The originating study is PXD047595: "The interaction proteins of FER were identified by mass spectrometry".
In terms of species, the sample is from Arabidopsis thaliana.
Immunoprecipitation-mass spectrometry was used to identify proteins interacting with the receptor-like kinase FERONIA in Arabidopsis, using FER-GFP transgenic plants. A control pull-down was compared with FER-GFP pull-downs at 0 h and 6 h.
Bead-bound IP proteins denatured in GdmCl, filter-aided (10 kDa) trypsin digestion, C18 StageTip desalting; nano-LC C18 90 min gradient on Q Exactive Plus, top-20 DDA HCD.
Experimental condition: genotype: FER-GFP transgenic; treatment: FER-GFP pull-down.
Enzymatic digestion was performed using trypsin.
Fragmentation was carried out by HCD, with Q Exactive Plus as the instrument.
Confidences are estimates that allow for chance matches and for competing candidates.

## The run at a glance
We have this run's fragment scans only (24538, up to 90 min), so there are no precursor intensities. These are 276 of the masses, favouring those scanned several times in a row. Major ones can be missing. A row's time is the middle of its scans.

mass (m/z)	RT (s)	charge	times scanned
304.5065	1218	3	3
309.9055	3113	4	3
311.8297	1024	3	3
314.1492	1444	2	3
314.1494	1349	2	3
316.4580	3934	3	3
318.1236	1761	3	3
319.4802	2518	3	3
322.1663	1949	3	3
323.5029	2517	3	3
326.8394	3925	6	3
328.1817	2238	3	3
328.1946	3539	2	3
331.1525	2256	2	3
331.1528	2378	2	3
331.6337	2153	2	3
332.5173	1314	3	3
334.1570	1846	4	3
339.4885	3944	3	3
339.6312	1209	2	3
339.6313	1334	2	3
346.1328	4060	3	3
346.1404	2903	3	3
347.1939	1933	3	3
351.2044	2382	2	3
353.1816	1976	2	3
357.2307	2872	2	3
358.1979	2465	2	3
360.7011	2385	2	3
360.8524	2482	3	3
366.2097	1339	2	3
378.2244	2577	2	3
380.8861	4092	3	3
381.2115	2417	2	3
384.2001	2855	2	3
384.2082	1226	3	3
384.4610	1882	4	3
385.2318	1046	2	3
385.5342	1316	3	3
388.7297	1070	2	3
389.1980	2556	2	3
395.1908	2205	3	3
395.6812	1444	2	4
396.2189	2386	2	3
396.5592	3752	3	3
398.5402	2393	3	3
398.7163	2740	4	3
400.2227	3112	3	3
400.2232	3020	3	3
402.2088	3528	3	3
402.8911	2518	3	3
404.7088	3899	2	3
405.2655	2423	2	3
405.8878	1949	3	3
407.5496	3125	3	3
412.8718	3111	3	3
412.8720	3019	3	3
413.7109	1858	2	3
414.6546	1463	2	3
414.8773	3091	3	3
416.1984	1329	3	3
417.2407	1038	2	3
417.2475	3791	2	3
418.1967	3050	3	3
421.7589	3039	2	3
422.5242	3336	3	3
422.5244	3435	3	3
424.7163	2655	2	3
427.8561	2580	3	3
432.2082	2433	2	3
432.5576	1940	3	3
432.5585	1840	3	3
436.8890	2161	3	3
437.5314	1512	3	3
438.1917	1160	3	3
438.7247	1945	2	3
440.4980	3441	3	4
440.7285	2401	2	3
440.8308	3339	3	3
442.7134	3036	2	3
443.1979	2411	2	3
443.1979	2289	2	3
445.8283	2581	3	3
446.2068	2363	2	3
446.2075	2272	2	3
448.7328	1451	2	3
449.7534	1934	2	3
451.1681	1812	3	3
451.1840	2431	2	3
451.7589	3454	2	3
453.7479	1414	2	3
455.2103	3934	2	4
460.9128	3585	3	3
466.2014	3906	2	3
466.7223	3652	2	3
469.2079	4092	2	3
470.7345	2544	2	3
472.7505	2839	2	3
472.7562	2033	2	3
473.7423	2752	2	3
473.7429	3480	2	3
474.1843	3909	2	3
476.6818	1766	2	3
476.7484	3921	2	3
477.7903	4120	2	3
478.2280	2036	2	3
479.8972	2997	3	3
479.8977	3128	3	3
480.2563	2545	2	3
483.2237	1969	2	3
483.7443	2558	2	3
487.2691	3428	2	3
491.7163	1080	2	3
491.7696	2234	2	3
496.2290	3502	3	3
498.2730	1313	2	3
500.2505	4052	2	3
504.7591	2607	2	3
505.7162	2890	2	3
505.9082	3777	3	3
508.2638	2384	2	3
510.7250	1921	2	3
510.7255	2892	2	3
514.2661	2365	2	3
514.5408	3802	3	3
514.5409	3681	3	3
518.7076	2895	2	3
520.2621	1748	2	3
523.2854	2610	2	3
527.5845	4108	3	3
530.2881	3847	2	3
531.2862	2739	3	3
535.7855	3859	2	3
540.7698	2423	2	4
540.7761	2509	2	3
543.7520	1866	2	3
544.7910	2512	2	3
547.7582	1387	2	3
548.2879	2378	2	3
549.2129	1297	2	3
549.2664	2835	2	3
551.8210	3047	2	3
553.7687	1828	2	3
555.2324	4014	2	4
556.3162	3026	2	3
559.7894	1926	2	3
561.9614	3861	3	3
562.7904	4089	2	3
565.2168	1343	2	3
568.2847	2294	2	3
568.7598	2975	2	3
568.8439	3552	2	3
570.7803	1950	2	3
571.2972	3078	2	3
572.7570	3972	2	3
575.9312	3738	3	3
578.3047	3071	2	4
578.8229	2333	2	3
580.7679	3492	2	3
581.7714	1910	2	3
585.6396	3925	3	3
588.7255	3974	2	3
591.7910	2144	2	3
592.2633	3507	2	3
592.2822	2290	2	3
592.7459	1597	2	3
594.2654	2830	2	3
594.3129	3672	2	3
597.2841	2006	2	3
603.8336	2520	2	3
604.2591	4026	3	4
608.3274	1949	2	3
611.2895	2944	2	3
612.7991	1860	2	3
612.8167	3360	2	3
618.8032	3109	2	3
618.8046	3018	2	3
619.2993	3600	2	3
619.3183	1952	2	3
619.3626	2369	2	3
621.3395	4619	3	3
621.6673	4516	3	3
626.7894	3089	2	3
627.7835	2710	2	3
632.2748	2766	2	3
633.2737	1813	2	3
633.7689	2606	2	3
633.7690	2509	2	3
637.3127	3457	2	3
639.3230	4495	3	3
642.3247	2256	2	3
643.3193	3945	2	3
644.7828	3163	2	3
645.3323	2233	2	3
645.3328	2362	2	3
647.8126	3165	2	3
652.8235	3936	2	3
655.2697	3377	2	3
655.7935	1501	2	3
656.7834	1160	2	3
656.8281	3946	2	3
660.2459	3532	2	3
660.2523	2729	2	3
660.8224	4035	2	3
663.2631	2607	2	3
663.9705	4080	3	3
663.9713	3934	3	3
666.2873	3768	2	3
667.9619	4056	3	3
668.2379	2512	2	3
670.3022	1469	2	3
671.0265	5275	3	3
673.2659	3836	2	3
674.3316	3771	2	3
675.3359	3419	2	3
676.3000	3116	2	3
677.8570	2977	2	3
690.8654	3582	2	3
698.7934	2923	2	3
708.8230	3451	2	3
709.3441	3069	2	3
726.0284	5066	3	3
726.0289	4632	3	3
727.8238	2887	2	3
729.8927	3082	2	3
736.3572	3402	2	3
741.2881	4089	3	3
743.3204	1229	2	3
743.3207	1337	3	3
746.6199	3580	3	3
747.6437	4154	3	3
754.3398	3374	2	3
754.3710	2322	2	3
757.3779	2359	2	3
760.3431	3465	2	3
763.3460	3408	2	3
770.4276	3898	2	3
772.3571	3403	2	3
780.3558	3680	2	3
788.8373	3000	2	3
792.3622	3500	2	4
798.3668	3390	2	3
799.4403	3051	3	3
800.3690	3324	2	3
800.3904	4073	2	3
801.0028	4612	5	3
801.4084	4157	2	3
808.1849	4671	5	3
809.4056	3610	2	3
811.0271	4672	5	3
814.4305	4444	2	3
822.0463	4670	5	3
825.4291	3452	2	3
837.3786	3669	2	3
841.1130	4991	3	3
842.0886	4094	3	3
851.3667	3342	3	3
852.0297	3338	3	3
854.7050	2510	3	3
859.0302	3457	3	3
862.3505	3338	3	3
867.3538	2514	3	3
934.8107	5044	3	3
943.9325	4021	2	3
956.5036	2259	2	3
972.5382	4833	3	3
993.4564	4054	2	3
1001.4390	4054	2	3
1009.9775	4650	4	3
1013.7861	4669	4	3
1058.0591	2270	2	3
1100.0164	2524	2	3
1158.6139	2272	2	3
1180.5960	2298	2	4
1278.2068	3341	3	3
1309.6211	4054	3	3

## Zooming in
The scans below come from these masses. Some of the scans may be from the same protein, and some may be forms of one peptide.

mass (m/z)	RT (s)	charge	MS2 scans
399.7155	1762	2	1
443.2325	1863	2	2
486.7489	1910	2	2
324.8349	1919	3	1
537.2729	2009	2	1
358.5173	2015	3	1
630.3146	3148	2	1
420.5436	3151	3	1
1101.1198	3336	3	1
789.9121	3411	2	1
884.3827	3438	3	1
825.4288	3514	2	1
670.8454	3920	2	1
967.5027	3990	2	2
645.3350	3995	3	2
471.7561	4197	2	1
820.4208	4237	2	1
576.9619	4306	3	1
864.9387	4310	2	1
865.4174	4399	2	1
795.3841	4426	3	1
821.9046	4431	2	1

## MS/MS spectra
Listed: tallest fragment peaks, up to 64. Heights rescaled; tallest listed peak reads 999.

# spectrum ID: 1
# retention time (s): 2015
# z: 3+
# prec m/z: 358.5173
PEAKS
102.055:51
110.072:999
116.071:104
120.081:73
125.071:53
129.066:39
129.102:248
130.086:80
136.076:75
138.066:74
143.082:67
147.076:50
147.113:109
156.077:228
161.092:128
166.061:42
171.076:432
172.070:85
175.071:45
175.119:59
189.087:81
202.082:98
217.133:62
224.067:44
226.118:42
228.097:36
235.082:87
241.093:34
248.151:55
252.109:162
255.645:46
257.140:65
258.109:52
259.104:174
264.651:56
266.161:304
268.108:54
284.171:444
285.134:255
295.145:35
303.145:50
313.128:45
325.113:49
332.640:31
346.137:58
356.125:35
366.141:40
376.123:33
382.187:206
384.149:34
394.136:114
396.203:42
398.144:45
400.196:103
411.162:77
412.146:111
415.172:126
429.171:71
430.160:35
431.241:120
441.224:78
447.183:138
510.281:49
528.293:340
Peptide call: TSSNGVPFHK
Conf.: high, 99%
From: Receptor-like protein kinase FERONIA (FER, Q9SCZ4)
Peak assignments:
110.072 → Imm-H
120.081 → Imm-F
129.102 → y1-H2O
130.086 → y1-NH3
147.076 → internal-SS-CO
147.113 → y1
161.092 → a2
171.076 → b2-H2O
172.070 → internal-NG
175.071 → internal-SS
189.087 → b2
202.082 → internal-SN
241.093 → internal-SNG-H2O
257.140 → internal-FH-CO
258.109 → b3-H2O
259.104 → internal-SNG
264.651 → y4^2
266.161 → y2-H2O
284.171 → y2
285.134 → internal-FH
346.137 → internal-SSNG
382.187 → internal-PFH
429.171 → b5-H2O
430.160 → b5-NH3
431.241 → y3
447.183 → b5
510.281 → y4-H2O
528.293 → y4

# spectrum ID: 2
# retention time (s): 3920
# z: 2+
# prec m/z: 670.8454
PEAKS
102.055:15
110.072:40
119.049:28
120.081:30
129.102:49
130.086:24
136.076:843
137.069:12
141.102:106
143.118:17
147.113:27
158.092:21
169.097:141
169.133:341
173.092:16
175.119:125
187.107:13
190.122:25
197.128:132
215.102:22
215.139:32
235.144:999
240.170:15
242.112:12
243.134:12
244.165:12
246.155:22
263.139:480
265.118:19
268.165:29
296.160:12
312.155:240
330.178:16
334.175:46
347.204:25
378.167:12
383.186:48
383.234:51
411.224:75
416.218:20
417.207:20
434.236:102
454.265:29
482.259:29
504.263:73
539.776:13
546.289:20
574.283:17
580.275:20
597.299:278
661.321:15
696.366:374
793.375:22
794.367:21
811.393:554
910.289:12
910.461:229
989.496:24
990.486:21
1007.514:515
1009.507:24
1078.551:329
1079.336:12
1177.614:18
Peptide call: YVAPVDVYSTAR
Conf.: high, 99%
From: Receptor-like protein kinase FERONIA (FER, Q9SCZ4)
Peak assignments:
136.076 → Imm-Y
141.102 → internal-AP-CO
158.092 → y1-NH3
169.097 → internal-AP
169.133 → internal-PV-CO
173.092 → internal-TA
175.119 → y1
187.107 → internal-VD-CO
197.128 → internal-PV
215.102 → internal-VD
235.144 → a2
246.155 → y2
263.139 → b2
268.165 → internal-VAP
312.155 → internal-PVD
330.178 → y3-NH3
334.175 → b3
347.204 → y3
378.167 → internal-DVY
411.224 → internal-PVDV
417.207 → y4-NH3
434.236 → y4
504.263 → y9^2
539.776 → y10^2
574.283 → internal-PVDVY
580.275 → y5-NH3
597.299 → y5
661.321 → internal-PVDVYS
696.366 → y6
793.375 → y7-H2O
794.367 → y7-NH3
811.393 → y7
910.461 → y8
989.496 → y9-H2O
990.486 → y9-NH3
1007.514 → y9
1078.551 → y10
1177.614 → y11

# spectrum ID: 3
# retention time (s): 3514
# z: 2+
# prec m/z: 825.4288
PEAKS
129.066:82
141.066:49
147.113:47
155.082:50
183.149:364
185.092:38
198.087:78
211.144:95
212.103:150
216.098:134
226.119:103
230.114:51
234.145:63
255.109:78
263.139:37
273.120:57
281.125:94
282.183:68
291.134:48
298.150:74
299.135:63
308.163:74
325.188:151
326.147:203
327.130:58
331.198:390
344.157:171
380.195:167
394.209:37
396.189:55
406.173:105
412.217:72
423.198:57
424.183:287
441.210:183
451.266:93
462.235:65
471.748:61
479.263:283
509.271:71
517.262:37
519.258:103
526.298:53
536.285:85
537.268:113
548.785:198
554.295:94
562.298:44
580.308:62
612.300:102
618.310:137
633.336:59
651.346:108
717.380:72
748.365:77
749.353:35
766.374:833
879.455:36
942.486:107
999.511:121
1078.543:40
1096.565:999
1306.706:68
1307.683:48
Peptide call: AGTNPIPGPQVTADPSK
Conf.: high, 99%
From: Receptor-like protein kinase FERONIA (FER, Q9SCZ4)
Peak assignments:
129.066 → b2
147.113 → y1
155.082 → internal-PG
183.149 → internal-PI-CO
185.092 → internal-PS
198.087 → internal-TN-H2O
211.144 → internal-PI
212.103 → b3-H2O
216.098 → internal-TN
226.119 → internal-PQ
230.114 → b3
234.145 → y2
255.109 → internal-GTN-H2O
273.120 → internal-GTN
325.188 → internal-NPI
326.147 → b4-H2O
327.130 → b4-NH3
331.198 → y3
344.157 → b4
380.195 → internal-PGPQ
423.198 → b5-H2O
424.183 → b5-NH3
441.210 → b5
471.748 → y9^2
479.263 → internal-PGPQV
517.262 → y5
526.298 → a6
536.285 → b6-H2O
537.268 → b6-NH3
548.785 → y11^2
554.295 → b6
580.308 → internal-PGPQVT
612.300 → internal-PQVTAD
618.310 → y6
633.336 → b7-H2O
651.346 → b7
717.380 → y7
942.486 → y9
999.511 → y10
1096.565 → y11
1306.706 → y13

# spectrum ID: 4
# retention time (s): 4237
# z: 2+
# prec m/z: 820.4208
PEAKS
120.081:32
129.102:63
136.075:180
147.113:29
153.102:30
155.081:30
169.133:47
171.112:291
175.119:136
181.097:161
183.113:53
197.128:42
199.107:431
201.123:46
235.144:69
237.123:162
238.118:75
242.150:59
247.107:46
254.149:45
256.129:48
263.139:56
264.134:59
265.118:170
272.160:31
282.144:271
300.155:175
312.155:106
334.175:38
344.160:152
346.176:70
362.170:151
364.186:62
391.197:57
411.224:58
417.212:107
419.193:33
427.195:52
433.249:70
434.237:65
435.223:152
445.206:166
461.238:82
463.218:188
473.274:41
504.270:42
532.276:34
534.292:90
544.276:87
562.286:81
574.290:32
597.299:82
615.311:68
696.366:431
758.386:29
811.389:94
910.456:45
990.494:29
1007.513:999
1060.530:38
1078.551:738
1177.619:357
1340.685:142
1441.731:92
Relative to scan 2, this peptide measures about 299.15 Da heavier. Shared peaks include that scan's y4, y5, y6, y7, y8, y9, y10 and y11. Shifted by that mass: scan 2's b2 to 562.286 (b5 here).
Peptide call: TPTYVAPVDVYSTAR
Conf.: high, 99%
From: Receptor-like protein kinase FERONIA (FER, Q9SCZ4)
Peak assignments:
136.075 → Imm-Y
169.133 → internal-PV-CO
171.112 → a2
175.119 → y1
181.097 → b2-H2O
197.128 → internal-PV
199.107 → b2
235.144 → internal-YV-CO
237.123 → internal-TY-CO
247.107 → internal-TY-H2O
263.139 → internal-YV
265.118 → internal-TY
272.160 → a3
282.144 → b3-H2O
300.155 → b3
312.155 → internal-PVD
334.175 → internal-YVA
344.160 → internal-PTY-H2O
346.176 → internal-TYV-H2O
362.170 → internal-PTY
364.186 → internal-TYV
411.224 → internal-PVDV
417.212 → y4-NH3
434.237 → y4
435.223 → a4
445.206 → b4-H2O
461.238 → internal-PTYV
463.218 → b4
532.276 → internal-PTYVA
534.292 → a5
544.276 → b5-H2O
562.286 → b5
574.290 → internal-PVDVY
597.299 → y5
615.311 → b6-H2O
696.366 → y6
811.389 → y7
910.456 → y8
990.494 → y9-NH3
1007.513 → y9
1078.551 → y10
1177.619 → y11
1340.685 → y12
1441.731 → y13

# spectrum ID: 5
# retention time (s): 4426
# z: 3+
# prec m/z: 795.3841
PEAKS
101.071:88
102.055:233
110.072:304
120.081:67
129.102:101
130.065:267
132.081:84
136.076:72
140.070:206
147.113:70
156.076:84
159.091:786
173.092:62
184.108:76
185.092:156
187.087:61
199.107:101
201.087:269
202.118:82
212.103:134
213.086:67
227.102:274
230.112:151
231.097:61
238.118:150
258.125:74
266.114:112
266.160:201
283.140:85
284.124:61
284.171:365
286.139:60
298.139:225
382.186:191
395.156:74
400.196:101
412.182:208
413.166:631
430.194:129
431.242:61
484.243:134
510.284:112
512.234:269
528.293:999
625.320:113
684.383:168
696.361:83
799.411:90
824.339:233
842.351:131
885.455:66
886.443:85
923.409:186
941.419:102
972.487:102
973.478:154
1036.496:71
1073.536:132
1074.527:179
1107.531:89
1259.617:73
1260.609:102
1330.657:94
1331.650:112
Relative to scan 1, this peptide measures about 1310.60 Da heavier. Recurring here: scan 1's y1, y2, y3 and y4.
Peptide call: QTAEPEADVIAWTSSNGVPFHK
Conf.: fairly high, 90%
From: Receptor-like protein kinase FERONIA (FER, Q9SCZ4)
Peak assignments:
101.071 → a1
102.055 → Imm-E
110.072 → Imm-H
120.081 → Imm-F
129.102 → y1-H2O
147.113 → y1
159.091 → Imm-W
173.092 → internal-TA
199.107 → internal-EP-CO
201.087 → internal-AE
202.118 → a2
212.103 → b2-H2O
213.086 → b2-NH3
227.102 → internal-EP
230.112 → b2
258.125 → internal-AW
266.160 → y2-H2O
283.140 → b3-H2O
284.124 → b3-NH3
284.171 → y2
286.139 → internal-ADV
298.139 → internal-AEP
382.186 → internal-PFH
412.182 → b4-H2O
413.166 → b4-NH3
430.194 → b4
431.242 → y3
510.284 → y4-H2O
512.234 → internal-PEADV
528.293 → y4
625.320 → internal-PEADVI
684.383 → y6
824.339 → b8-H2O
842.351 → b8
885.455 → y8
923.409 → b9-H2O
941.419 → b9
972.487 → y9
1036.496 → b10-H2O
1073.536 → y10
1107.531 → b11-H2O
1259.617 → y11
1330.657 → y12
1331.650 → y12 13C

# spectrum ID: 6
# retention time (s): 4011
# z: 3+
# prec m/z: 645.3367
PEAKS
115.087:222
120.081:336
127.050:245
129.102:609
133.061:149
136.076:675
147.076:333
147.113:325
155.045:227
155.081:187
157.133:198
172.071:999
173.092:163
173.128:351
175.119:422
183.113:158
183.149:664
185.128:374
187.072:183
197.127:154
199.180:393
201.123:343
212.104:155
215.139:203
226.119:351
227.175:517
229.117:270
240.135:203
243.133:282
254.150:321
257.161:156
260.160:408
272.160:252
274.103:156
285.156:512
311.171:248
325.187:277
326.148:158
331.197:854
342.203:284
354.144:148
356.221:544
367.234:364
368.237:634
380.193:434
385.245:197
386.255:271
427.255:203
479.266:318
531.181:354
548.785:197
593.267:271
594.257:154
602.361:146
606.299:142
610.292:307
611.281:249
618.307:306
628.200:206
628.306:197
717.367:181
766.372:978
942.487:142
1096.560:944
Compared with scan 3, this peptide measures about 284.15 Da heavier. The peaks in common include that scan's y1, y3, y6, y9, y11 and y11^2. Moved by the same mass: that scan's b4 to 628.306 (b7 here).
Peptide call: GNLAGTNPIPGPQVTADPSK
Conf.: fairly high, 90%
From: Receptor-like protein kinase FERONIA (FER, Q9SCZ4)
Peak assignments:
129.102 → y1-H2O
147.113 → y1
155.045 → b2-NH3
172.071 → b2
254.150 → internal-VTA-H2O
257.161 → a3
272.160 → internal-VTA
285.156 → b3
325.187 → internal-NPI
331.197 → y3
380.193 → internal-PGPQ
548.785 → y11^2
610.292 → b7-H2O
611.281 → b7-NH3
618.307 → y6
628.306 → b7
942.487 → y9
1096.560 → y11

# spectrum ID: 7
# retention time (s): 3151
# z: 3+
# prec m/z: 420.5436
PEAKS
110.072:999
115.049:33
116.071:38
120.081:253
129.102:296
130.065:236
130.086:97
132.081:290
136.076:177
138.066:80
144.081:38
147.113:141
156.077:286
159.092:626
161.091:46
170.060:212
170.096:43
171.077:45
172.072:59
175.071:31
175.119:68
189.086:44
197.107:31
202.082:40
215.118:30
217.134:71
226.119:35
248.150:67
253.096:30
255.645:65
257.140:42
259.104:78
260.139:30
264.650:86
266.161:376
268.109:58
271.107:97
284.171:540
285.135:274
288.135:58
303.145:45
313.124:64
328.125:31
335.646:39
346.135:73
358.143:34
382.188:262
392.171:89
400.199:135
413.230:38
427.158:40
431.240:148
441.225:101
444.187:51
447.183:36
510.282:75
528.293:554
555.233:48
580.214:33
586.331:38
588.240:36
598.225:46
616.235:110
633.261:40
Compared with scan 1, the neutral mass is about 186.08 Da heavier. The peaks in common include that scan's y1, y2, y3, y4 and y4^2. Moved by the same mass: scan 1's b5 to 633.261 (b6 here).
Peptide call: WTSSNGVPFHK
Conf.: high, 99%
From: Receptor-like protein kinase FERONIA (FER, Q9SCZ4)
Peak assignments:
110.072 → Imm-H
120.081 → Imm-F
129.102 → y1-H2O
130.086 → y1-NH3
147.113 → y1
159.092 → Imm-W
161.091 → internal-TS-CO
171.077 → internal-TS-H2O
172.072 → internal-NG
175.071 → internal-SS
189.086 → internal-TS
202.082 → internal-SN
257.140 → internal-FH-CO
259.104 → internal-SNG
260.139 → a2
264.650 → y4^2
266.161 → y2-H2O
284.171 → y2
285.135 → internal-FH
288.135 → b2
346.135 → internal-SSNG
382.188 → internal-PFH
413.230 → y3-H2O
431.240 → y3
444.187 → b4-H2O
510.282 → y4-H2O
528.293 → y4
616.235 → b6-NH3
633.261 → b6

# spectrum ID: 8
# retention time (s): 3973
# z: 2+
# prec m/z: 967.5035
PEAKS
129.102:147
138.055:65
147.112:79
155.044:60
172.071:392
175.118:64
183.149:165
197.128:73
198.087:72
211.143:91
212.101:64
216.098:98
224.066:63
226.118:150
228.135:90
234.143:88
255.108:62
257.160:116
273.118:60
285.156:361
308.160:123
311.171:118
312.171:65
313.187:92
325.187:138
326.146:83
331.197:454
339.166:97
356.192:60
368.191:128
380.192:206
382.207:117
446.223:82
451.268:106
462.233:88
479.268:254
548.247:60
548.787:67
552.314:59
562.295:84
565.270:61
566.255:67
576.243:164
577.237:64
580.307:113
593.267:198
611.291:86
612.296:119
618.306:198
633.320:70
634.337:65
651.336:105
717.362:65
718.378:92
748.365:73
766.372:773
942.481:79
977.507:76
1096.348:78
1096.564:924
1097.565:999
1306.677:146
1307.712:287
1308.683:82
The same neutral mass as scan 6, in a different charge state. The peaks in common include scan 6's b2, b3, y1, y3, y6, y9, y11 and y11^2.
Peptide call: GNLAGTNPIPGPQVTADPSK
Conf.: high, 99%
From: Receptor-like protein kinase FERONIA (FER, Q9SCZ4)
Peak assignments:
129.102 → y1-H2O
147.112 → y1
155.044 → b2-NH3
172.071 → b2
234.143 → y2
255.108 → internal-GTN-H2O
257.160 → a3
273.118 → internal-GTN
285.156 → b3
313.187 → y3-H2O
325.187 → internal-NPI
331.197 → y3
339.166 → b4-NH3
356.192 → b4
380.192 → internal-PGPQ
382.207 → internal-GPQV
446.223 → y4
548.787 → y11^2
580.307 → internal-PGPQVT
612.296 → internal-PQVTAD
618.306 → y6
942.481 → y9
1096.564 → y11
1097.565 → y11 13C
1306.677 → y13

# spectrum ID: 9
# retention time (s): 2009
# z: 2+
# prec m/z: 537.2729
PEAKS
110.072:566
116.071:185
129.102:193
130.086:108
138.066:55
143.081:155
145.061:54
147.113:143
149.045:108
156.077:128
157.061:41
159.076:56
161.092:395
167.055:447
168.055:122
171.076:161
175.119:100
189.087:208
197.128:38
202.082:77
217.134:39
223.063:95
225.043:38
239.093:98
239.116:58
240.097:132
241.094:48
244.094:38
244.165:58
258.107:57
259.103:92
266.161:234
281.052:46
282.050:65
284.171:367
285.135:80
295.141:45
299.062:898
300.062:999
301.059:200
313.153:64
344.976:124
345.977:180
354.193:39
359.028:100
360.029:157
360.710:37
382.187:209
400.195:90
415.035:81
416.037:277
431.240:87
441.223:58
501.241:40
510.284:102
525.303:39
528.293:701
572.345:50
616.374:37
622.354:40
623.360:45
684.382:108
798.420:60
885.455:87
The same neutral mass as scan 1, in a different charge state and at about the same time. Recurring here: scan 1's b2, y1, y2, y3 and y4.
Peptide call: TSSNGVPFHK
Conf.: high, 99%
From: Receptor-like protein kinase FERONIA (FER, Q9SCZ4)
Peak assignments:
110.072 → Imm-H
129.102 → y1-H2O
130.086 → y1-NH3
147.113 → y1
161.092 → a2
171.076 → b2-H2O
189.087 → b2
241.094 → internal-SNG-H2O
258.107 → b3-H2O
259.103 → internal-SNG
266.161 → y2-H2O
284.171 → y2
382.187 → internal-PFH
431.240 → y3
510.284 → y4-H2O
528.293 → y4
684.382 → y6
798.420 → y7
885.455 → y8

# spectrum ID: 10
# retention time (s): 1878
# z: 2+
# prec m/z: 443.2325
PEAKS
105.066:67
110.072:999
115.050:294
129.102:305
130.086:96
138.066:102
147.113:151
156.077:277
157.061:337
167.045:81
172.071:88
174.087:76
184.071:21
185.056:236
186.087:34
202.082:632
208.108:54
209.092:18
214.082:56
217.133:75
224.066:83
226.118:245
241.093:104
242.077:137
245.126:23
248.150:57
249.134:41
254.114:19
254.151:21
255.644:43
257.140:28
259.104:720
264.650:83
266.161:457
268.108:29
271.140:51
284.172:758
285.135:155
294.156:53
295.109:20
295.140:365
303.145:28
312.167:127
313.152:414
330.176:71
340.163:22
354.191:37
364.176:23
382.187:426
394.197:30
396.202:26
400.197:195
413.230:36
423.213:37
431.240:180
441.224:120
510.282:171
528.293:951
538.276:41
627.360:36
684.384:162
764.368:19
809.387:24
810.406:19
Compared with scan 1, this peptide measures about 188.08 Da lighter. Shared peaks include scan 1's y1, y2, y3, y4 and y4^2. Moved by the same mass: scan 1's b5 to 259.104 (b3 here).
Peptide call: SNGVPFHK
Conf.: high, 99%
From: Receptor-like protein kinase FERONIA (FER, Q9SCZ4)
Peak assignments:
110.072 → Imm-H
129.102 → y1-H2O
130.086 → y1-NH3
147.113 → y1
172.071 → internal-NG
174.087 → a2
184.071 → b2-H2O
185.056 → b2-NH3
202.082 → b2
217.133 → internal-PF-CO
241.093 → b3-H2O
242.077 → b3-NH3
245.126 → internal-PF
254.151 → internal-GVP
257.140 → internal-FH-CO
259.104 → b3
264.650 → y4^2
266.161 → y2-H2O
271.140 → internal-NGV
284.172 → y2
285.135 → internal-FH
340.163 → b4-H2O
382.187 → internal-PFH
413.230 → y3-H2O
431.240 → y3
510.282 → y4-H2O
528.293 → y4
627.360 → y5
684.384 → y6

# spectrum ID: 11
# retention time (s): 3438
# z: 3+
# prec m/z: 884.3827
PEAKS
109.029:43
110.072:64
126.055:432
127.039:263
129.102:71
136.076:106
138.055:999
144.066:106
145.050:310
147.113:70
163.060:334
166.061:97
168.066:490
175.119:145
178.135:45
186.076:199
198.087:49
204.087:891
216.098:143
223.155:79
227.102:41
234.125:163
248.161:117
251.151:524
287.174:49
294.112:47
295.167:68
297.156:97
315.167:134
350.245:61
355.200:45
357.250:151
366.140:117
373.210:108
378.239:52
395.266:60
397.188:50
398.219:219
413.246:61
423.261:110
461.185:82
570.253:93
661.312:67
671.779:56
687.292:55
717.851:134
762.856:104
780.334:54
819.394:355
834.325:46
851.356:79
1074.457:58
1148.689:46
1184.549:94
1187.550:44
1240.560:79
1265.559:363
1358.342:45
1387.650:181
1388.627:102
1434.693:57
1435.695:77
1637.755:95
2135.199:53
Peptide call: LHFC[+57.0215]EVSSN[+1216.4229]ITK
Conf.: fairly high, 90%
From: Receptor-like protein kinase FERONIA (FER, Q9SCZ4)
Peak assignments:
110.072 → Imm-H
129.102 → y1-H2O
138.055 → oxonium HexNAc fragment
144.066 → oxonium HexNAc fragment
147.113 → y1
168.066 → oxonium HexNAc-2H2O
186.076 → oxonium HexNAc-H2O
204.087 → oxonium HexNAc
223.155 → a2
248.161 → y2
251.151 → b2
297.156 → internal-SNI-H2O
315.167 → internal-SNI
366.140 → oxonium HexHexNAc
398.219 → b3
661.312 → y11^2
687.292 → b5
717.851 → Y0^2
819.394 → Y1^2
1074.457 → b9
1184.549 → y10
1187.550 → b10
1434.693 → Y0
1435.695 → Y0 13C

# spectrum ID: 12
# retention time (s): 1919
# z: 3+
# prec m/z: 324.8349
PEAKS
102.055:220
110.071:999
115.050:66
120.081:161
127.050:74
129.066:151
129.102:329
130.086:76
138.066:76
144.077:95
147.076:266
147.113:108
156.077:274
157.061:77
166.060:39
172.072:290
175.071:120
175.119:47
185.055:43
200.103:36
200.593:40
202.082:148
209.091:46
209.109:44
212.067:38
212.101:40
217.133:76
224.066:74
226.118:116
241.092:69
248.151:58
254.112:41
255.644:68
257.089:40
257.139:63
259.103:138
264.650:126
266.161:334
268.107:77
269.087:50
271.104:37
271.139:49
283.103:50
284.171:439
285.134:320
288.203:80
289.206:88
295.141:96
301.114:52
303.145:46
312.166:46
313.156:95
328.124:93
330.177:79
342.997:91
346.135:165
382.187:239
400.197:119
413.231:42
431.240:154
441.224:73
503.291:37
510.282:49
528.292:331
Against scan 10, the neutral mass is about 87.03 Da heavier. Shared peaks include scan 10's y1, y2, y3, y4 and y4^2. Moved by the same mass: that scan's b3 to 346.135 (b4 here).
Peptide call: SSNGVPFHK
Conf.: high, 99%
From: Receptor-like protein kinase FERONIA (FER, Q9SCZ4)
Peak assignments:
110.071 → Imm-H
120.081 → Imm-F
129.102 → y1-H2O
130.086 → y1-NH3
147.076 → a2
147.113 → y1
157.061 → b2-H2O
175.071 → b2
241.092 → internal-SNG-H2O
259.103 → internal-SNG
264.650 → y4^2
266.161 → y2-H2O
271.104 → b3-H2O
271.139 → internal-NGV
284.171 → y2
328.124 → b4-H2O
346.135 → b4
382.187 → internal-PFH
413.231 → y3-H2O
431.240 → y3
510.282 → y4-H2O
528.292 → y4

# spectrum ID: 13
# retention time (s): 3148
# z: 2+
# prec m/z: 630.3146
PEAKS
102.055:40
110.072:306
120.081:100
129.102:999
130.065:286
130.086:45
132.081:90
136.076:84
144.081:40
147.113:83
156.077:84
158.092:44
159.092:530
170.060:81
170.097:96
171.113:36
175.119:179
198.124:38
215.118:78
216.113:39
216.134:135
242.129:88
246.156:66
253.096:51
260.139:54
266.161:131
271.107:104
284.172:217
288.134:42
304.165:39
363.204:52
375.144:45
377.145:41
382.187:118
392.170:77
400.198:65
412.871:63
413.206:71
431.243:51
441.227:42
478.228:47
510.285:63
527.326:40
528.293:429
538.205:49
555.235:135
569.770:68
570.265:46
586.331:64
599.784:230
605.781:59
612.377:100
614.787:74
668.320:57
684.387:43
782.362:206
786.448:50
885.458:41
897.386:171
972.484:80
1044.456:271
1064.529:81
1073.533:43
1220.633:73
The same neutral mass as scan 7, in a different charge state and at about the same time. Recurring here: scan 7's b2, y1, y2, y3 and y4.
Peptide call: WTSSNGVPFHK
Conf.: high, 99%
From: Receptor-like protein kinase FERONIA (FER, Q9SCZ4)
Peak assignments:
110.072 → Imm-H
120.081 → Imm-F
129.102 → y1-H2O
130.086 → y1-NH3
147.113 → y1
159.092 → Imm-W
260.139 → a2
266.161 → y2-H2O
284.172 → y2
288.134 → b2
382.187 → internal-PFH
431.243 → y3
510.285 → y4-H2O
528.293 → y4
684.387 → y6
885.458 → y8
972.484 → y9
1073.533 → y10

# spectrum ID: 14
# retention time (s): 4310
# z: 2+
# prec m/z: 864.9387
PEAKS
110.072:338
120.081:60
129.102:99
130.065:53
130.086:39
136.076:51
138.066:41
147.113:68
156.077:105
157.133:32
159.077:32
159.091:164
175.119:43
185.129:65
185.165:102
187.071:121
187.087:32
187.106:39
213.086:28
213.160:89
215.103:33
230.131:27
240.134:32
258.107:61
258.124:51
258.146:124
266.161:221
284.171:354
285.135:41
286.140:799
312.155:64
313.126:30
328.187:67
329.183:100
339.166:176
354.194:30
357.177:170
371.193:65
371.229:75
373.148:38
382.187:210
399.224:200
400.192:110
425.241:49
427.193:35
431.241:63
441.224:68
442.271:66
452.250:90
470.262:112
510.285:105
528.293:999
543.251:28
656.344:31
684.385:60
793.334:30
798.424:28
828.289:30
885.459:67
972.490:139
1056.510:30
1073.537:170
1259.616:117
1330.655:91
Compared with scan 13, this peptide measures about 469.25 Da heavier. The peaks in common include scan 13's y1, y2, y3, y4, y6, y8, y9 and y10.
Peptide call: ADVIAWTSSNGVPFHK
Conf.: high, 99%
From: Receptor-like protein kinase FERONIA (FER, Q9SCZ4)
Peak assignments:
110.072 → Imm-H
120.081 → Imm-F
129.102 → y1-H2O
130.086 → y1-NH3
147.113 → y1
157.133 → internal-IA-CO
159.077 → a2
159.091 → Imm-W
185.129 → internal-IA
185.165 → internal-VI-CO
187.071 → b2
187.106 → internal-DV-CO
213.160 → internal-VI
215.103 → internal-DV
230.131 → internal-AW-CO
258.124 → internal-AW
258.146 → a3
266.161 → y2-H2O
284.171 → y2
285.135 → internal-FH
286.140 → b3
328.187 → internal-DVI
371.229 → a4
382.187 → internal-PFH
399.224 → b4
431.241 → y3
452.250 → b5-H2O
470.262 → b5
510.285 → y4-H2O
528.293 → y4
656.344 → b6
684.385 → y6
798.424 → y7
885.459 → y8
972.490 → y9
1056.510 → y10-NH3
1073.537 → y10
1259.616 → y11
1330.655 → y12

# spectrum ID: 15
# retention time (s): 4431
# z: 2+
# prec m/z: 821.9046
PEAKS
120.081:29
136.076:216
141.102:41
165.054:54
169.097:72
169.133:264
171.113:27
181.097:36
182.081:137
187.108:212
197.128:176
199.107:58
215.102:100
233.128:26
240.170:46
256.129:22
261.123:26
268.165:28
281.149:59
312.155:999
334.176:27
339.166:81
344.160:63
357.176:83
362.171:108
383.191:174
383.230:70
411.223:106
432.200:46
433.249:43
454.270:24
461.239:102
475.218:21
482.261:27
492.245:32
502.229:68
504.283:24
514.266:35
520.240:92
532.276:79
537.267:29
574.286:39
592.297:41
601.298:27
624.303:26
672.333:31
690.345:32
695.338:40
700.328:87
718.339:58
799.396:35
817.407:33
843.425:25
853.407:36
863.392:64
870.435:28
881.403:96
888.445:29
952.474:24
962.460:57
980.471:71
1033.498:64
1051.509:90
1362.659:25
Peptide call: YPTGTPTYVAPVDVY
Conf.: high, 99%
From: Receptor-like protein kinase FERONIA (FER, Q9SCZ4)
Peak assignments:
136.076 → Imm-Y
182.081 → y1
233.128 → a2
256.129 → internal-PTG
261.123 → b2
268.165 → internal-VAP
281.149 → y2
312.155 → internal-PVD
334.176 → a3
344.160 → b3-H2O
357.176 → internal-PTGT
362.171 → b3
383.191 → internal-APVD
411.223 → internal-PVDV
461.239 → internal-PTYV
492.245 → a5
502.229 → b5-H2O
520.240 → b5
532.276 → internal-PTYVA
574.286 → y5-H2O
592.297 → y5
690.345 → a7
700.328 → b7-H2O
718.339 → b7
853.407 → a8
863.392 → b8-H2O
881.403 → b8
952.474 → a9
962.460 → b9-H2O
980.471 → b9
1033.498 → b10-H2O
1051.509 → b10
1362.659 → b13

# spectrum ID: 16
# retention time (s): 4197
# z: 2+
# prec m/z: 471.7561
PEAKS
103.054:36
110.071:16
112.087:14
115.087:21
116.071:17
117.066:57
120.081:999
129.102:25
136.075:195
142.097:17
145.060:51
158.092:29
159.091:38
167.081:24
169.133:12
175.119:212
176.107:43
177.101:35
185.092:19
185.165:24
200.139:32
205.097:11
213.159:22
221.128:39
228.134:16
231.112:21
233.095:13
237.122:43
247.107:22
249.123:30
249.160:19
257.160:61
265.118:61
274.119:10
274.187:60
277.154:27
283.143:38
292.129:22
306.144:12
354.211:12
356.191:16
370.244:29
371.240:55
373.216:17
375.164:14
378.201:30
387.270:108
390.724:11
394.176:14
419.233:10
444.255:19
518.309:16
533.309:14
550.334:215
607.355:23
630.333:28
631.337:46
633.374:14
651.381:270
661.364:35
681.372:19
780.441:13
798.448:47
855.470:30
Peptide call: SGFTYLVR
Conf.: high, 99%
From: Receptor-like protein kinase FERONIA (FER, Q9SCZ4)
Peak assignments:
112.087 → Imm-R-NH3
117.066 → a2
120.081 → Imm-F
136.075 → Imm-Y
145.060 → b2
158.092 → y1-NH3
175.119 → y1
177.101 → internal-GF-CO
185.165 → internal-LV-CO
205.097 → internal-GF
213.159 → internal-LV
221.128 → internal-FT-CO
231.112 → internal-FT-H2O
237.122 → internal-TY-CO
247.107 → internal-TY-H2O
249.123 → internal-FT
249.160 → internal-YL-CO
257.160 → y2-NH3
265.118 → internal-TY
274.119 → b3-H2O
274.187 → y2
277.154 → internal-YL
292.129 → b3
306.144 → internal-GFT
370.244 → y3-NH3
375.164 → b4-H2O
378.201 → internal-TYL
387.270 → y3
390.724 → y6-H2O^2
419.233 → y7-H2O^2
533.309 → y4-NH3
550.334 → y4
633.374 → y5-H2O
651.381 → y5
780.441 → y6-H2O
798.448 → y6
855.470 → y7

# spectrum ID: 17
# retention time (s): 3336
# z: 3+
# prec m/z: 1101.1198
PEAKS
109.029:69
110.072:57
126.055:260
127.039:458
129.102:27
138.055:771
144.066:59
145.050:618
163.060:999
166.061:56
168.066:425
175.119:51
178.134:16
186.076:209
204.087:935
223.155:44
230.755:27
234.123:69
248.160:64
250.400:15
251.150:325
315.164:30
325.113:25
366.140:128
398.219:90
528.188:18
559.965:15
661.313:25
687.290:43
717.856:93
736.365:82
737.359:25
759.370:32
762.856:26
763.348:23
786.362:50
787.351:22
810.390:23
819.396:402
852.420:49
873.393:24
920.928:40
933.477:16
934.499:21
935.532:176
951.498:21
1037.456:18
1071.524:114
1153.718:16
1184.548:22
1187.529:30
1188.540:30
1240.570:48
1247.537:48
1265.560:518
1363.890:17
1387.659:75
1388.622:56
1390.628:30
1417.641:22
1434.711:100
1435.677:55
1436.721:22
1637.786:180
Peptide call: LHFC[+57.0215]EVSSN[+1864.6342]ITK picked at isotope +2
Conf.: fairly high, 90%
From: Receptor-like protein kinase FERONIA (FER, Q9SCZ4)
Peak assignments:
110.072 → Imm-H
129.102 → y1-H2O
138.055 → oxonium HexNAc fragment
144.066 → oxonium HexNAc fragment
168.066 → oxonium HexNAc-2H2O
186.076 → oxonium HexNAc-H2O
204.087 → oxonium HexNAc
223.155 → a2
248.160 → y2
251.150 → b2
315.164 → internal-SNI
366.140 → oxonium HexHexNAc
398.219 → b3
528.188 → oxonium Hex2HexNAc
661.313 → y11^2
687.290 → b5
717.856 → Y0^2
786.362 → b6
819.396 → Y1^2
873.393 → b7
920.928 → Y2^2
1184.548 → y10
1434.711 → Y0
1637.786 → Y1

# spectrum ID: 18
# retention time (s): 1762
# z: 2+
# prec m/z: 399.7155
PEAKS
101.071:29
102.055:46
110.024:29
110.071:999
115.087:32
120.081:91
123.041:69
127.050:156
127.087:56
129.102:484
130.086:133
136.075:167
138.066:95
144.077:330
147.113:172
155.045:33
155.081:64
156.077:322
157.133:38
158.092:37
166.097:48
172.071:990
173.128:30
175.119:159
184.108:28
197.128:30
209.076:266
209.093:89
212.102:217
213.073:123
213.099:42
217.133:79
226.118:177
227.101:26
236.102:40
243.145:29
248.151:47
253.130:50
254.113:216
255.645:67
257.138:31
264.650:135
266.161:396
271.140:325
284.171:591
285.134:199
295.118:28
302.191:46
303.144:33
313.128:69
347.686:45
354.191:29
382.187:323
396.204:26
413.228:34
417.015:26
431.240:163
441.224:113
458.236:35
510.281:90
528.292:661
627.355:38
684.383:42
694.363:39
Relative to scan 10, the neutral mass is about 87.03 Da lighter. Recurring here: that scan's y1, y2, y3, y4, y4^2, y5 and y6. Shifted by that mass: scan 10's b3 to 172.071 (b2 here).
Peptide call: NGVPFHK
Conf.: high, 99%
From: Receptor-like protein kinase FERONIA (FER, Q9SCZ4)
Peak assignments:
110.071 → Imm-H
120.081 → Imm-F
129.102 → y1-H2O
130.086 → y1-NH3
144.077 → a2
147.113 → y1
155.045 → b2-NH3
172.071 → b2
197.128 → internal-VP
243.145 → a3
253.130 → b3-H2O
254.113 → b3-NH3
257.138 → internal-FH-CO
264.650 → y4^2
266.161 → y2-H2O
271.140 → b3
284.171 → y2
285.134 → internal-FH
382.187 → internal-PFH
413.228 → y3-H2O
431.240 → y3
510.281 → y4-H2O
528.292 → y4
627.355 → y5
684.383 → y6

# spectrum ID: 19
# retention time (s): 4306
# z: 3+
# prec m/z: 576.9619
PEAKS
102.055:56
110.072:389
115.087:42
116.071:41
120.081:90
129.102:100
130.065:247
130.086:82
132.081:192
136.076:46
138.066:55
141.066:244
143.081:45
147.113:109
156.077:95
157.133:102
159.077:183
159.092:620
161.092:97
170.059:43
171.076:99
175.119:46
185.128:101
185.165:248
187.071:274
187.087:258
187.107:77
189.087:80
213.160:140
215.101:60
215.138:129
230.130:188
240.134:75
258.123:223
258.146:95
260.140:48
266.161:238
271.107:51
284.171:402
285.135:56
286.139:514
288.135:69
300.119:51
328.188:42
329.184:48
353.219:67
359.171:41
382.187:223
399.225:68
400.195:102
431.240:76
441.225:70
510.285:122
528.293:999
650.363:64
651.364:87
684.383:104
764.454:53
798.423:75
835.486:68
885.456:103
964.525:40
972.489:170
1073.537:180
Same neutral mass as scan 14, at another charge and at about the same time. Shared peaks include that scan's y2, y3, y4, y6, y7, y8, y9 and y10.
Peptide call: ADVIAWTSSNGVPFHK
Conf.: high, 99%
From: Receptor-like protein kinase FERONIA (FER, Q9SCZ4)
Peak assignments:
110.072 → Imm-H
120.081 → Imm-F
129.102 → y1-H2O
130.086 → y1-NH3
147.113 → y1
157.133 → internal-IA-CO
159.077 → a2
159.092 → Imm-W
161.092 → internal-TS-CO
171.076 → internal-TS-H2O
185.128 → internal-IA
185.165 → internal-VI-CO
187.071 → b2
187.107 → internal-DV-CO
189.087 → internal-TS
213.160 → internal-VI
215.101 → internal-DV
230.130 → internal-AW-CO
258.123 → internal-AW
258.146 → a3
260.140 → internal-WT-CO
266.161 → y2-H2O
284.171 → y2
285.135 → internal-FH
286.139 → b3
288.135 → internal-WT
328.188 → internal-DVI
359.171 → internal-AWT
382.187 → internal-PFH
399.225 → b4
431.240 → y3
510.285 → y4-H2O
528.293 → y4
684.383 → y6
798.423 → y7
885.456 → y8
972.489 → y9
1073.537 → y10

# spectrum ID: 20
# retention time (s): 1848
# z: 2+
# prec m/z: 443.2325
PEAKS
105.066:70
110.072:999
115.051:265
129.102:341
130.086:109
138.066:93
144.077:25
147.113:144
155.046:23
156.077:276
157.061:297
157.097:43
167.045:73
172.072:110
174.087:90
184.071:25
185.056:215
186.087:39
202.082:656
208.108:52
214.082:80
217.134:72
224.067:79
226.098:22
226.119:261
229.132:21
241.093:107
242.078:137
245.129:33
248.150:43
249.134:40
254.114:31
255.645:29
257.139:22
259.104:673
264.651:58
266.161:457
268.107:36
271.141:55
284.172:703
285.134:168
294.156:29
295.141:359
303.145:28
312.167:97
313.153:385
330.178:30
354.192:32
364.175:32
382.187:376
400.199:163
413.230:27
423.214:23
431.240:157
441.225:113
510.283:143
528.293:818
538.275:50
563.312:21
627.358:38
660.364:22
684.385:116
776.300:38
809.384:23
The same precursor as scan 10. Shared peaks include that scan's b3, y1, y2, y3, y4, y4^2, y5 and y6.
Peptide call: SNGVPFHK
Conf.: high, 99%
From: Receptor-like protein kinase FERONIA (FER, Q9SCZ4)
Peak assignments:
110.072 → Imm-H
129.102 → y1-H2O
130.086 → y1-NH3
144.077 → internal-NG-CO
147.113 → y1
157.097 → internal-GV
172.072 → internal-NG
174.087 → a2
184.071 → b2-H2O
185.056 → b2-NH3
202.082 → b2
217.134 → internal-PF-CO
241.093 → b3-H2O
242.078 → b3-NH3
245.129 → internal-PF
257.139 → internal-FH-CO
259.104 → b3
264.651 → y4^2
266.161 → y2-H2O
271.141 → internal-NGV
284.172 → y2
285.134 → internal-FH
382.187 → internal-PFH
413.230 → y3-H2O
431.240 → y3
510.283 → y4-H2O
528.293 → y4
627.358 → y5
684.385 → y6

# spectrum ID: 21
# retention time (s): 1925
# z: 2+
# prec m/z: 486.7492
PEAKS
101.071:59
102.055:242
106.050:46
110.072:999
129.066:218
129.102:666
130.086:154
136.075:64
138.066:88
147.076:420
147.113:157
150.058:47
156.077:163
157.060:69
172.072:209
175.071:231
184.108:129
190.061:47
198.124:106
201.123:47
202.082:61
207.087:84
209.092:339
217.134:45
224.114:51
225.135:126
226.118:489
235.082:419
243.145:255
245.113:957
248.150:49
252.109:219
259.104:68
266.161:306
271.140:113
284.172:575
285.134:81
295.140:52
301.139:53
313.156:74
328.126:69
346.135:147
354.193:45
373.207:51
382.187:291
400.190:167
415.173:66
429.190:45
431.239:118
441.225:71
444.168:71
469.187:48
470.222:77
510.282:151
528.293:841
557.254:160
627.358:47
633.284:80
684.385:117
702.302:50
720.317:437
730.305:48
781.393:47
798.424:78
The same neutral mass as scan 12, in a different charge state and at about the same time. The peaks in common include scan 12's b2, b4, y1, y2, y3 and y4.
Peptide call: SSNGVPFHK
Conf.: high, 99%
From: Receptor-like protein kinase FERONIA (FER, Q9SCZ4)
Peak assignments:
110.072 → Imm-H
129.102 → y1-H2O
130.086 → y1-NH3
147.076 → a2
147.113 → y1
157.060 → b2-H2O
175.071 → b2
259.104 → internal-SNG
266.161 → y2-H2O
271.140 → internal-NGV
284.172 → y2
328.126 → b4-H2O
346.135 → b4
382.187 → internal-PFH
431.239 → y3
510.282 → y4-H2O
528.293 → y4
627.358 → y5
684.385 → y6
781.393 → y7-NH3
798.424 → y7

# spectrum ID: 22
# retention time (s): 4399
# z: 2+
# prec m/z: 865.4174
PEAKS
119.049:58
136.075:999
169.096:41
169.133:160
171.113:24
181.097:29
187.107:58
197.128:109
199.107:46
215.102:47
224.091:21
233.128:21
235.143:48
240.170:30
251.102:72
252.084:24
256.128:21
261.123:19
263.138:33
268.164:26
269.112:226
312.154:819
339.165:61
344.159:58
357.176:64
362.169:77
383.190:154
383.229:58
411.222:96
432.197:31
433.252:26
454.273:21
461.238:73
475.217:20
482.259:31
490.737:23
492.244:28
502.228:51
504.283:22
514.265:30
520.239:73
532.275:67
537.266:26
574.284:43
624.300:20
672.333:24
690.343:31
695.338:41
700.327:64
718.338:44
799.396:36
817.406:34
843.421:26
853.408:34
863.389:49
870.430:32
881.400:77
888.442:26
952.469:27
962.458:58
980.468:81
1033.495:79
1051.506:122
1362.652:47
Against scan 15, the neutral mass is about 87.03 Da heavier. The peaks in common include that scan's b2, b3, b5, b7, b8, b9, b10 and b13. Shifted by that mass: scan 15's y1 to 269.112 (y2 here).
Peptide call: YPTGTPTYVAPVDVYS
Conf.: high, 99%
From: Receptor-like protein kinase FERONIA (FER, Q9SCZ4)
Peak assignments:
136.075 → Imm-Y
169.096 → internal-AP
169.133 → internal-PV-CO
171.113 → internal-VA
181.097 → internal-PT-H2O
187.107 → internal-VD-CO
197.128 → internal-PV
199.107 → internal-PT
215.102 → internal-VD
233.128 → a2
235.143 → internal-YV-CO
251.102 → y2-H2O
256.128 → internal-PTG
261.123 → b2
263.138 → internal-YV
268.164 → internal-VAP
269.112 → y2
312.154 → internal-PVD
344.159 → b3-H2O
357.176 → internal-PTGT
362.169 → b3
383.190 → internal-APVD
411.222 → internal-PVDV
461.238 → internal-PTYV
492.244 → a5
502.228 → b5-H2O
520.239 → b5
532.275 → internal-PTYVA
574.284 → internal-PVDVY
690.343 → a7
700.327 → b7-H2O
718.338 → b7
853.408 → a8
863.389 → b8-H2O
881.400 → b8
952.469 → a9
962.458 → b9-H2O
980.468 → b9
1033.495 → b10-H2O
1051.506 → b10
1362.652 → b13

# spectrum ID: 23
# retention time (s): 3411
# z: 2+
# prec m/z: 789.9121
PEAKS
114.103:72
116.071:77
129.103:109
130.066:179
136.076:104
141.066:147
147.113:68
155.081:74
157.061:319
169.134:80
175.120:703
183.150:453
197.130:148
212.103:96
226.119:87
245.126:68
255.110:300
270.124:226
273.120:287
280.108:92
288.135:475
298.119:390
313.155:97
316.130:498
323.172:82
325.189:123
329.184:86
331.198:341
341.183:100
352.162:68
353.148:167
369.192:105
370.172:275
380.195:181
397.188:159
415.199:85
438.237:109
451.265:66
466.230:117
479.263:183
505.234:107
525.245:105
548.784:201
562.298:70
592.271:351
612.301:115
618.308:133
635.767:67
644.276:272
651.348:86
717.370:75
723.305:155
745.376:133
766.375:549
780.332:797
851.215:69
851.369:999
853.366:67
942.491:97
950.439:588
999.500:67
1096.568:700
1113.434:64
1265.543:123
Relative to scan 3, the neutral mass is about 71.03 Da lighter. Recurring here: that scan's y1, y3, y6, y7, y9, y10, y11 and y11^2. Moved by the same mass: scan 3's b4 to 273.120 (b3 here), b5 to 370.172 (b4 here).
Peptide call: GTNPIPGPQVTADPSK
Conf.: high, 99%
From: Receptor-like protein kinase FERONIA (FER, Q9SCZ4)
Peak assignments:
129.103 → y1-H2O
141.066 → b2-H2O
147.113 → y1
245.126 → a3
255.110 → b3-H2O
273.120 → b3
325.189 → internal-NPI
329.184 → internal-QVT
331.198 → y3
352.162 → b4-H2O
353.148 → b4-NH3
370.172 → b4
380.195 → internal-PGPQ
466.230 → b5-NH3
479.263 → internal-PGPQV
548.784 → y11^2
562.298 → b6-H2O
612.301 → internal-PQVTAD
618.308 → y6
717.370 → y7
942.491 → y9
999.500 → y10
1096.568 → y11

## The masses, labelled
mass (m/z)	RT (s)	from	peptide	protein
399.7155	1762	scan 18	NGVPFHK	FER
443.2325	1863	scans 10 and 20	SNGVPFHK	FER
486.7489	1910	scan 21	SSNGVPFHK	FER
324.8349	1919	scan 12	SSNGVPFHK	FER
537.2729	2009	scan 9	TSSNGVPFHK	FER
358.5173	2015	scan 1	TSSNGVPFHK	FER
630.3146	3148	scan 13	WTSSNGVPFHK	FER
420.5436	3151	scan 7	WTSSNGVPFHK	FER
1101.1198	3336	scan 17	LHFC[+57.0215]EVSSN[+1864.6342]ITK picked at isotope +2	FER
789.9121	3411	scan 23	GTNPIPGPQVTADPSK	FER
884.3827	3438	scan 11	LHFC[+57.0215]EVSSN[+1216.4229]ITK	FER
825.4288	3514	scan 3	AGTNPIPGPQVTADPSK	FER
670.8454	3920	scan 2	YVAPVDVYSTAR	FER
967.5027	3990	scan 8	GNLAGTNPIPGPQVTADPSK	FER
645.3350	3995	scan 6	GNLAGTNPIPGPQVTADPSK	FER
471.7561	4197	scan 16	SGFTYLVR	FER
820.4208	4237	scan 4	TPTYVAPVDVYSTAR	FER
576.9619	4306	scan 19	ADVIAWTSSNGVPFHK	FER
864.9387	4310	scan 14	ADVIAWTSSNGVPFHK	FER
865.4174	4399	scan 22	YPTGTPTYVAPVDVYS	FER
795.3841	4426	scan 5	QTAEPEADVIAWTSSNGVPFHK	FER
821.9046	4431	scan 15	YPTGTPTYVAPVDVY	FER

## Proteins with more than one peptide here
- Scans 1, 2, 3, 4, 5, 6, 7, 8, 9, 10, 11, 12, 13, 14, 15, 16, 17, 18, 19, 20, 21, 22 and 23: 16 peptides of Receptor-like protein kinase FERONIA (FER, Q9SCZ4). These scans cover residues 274-292, 314-333, 346-367 and 414-433 of its 895 residues.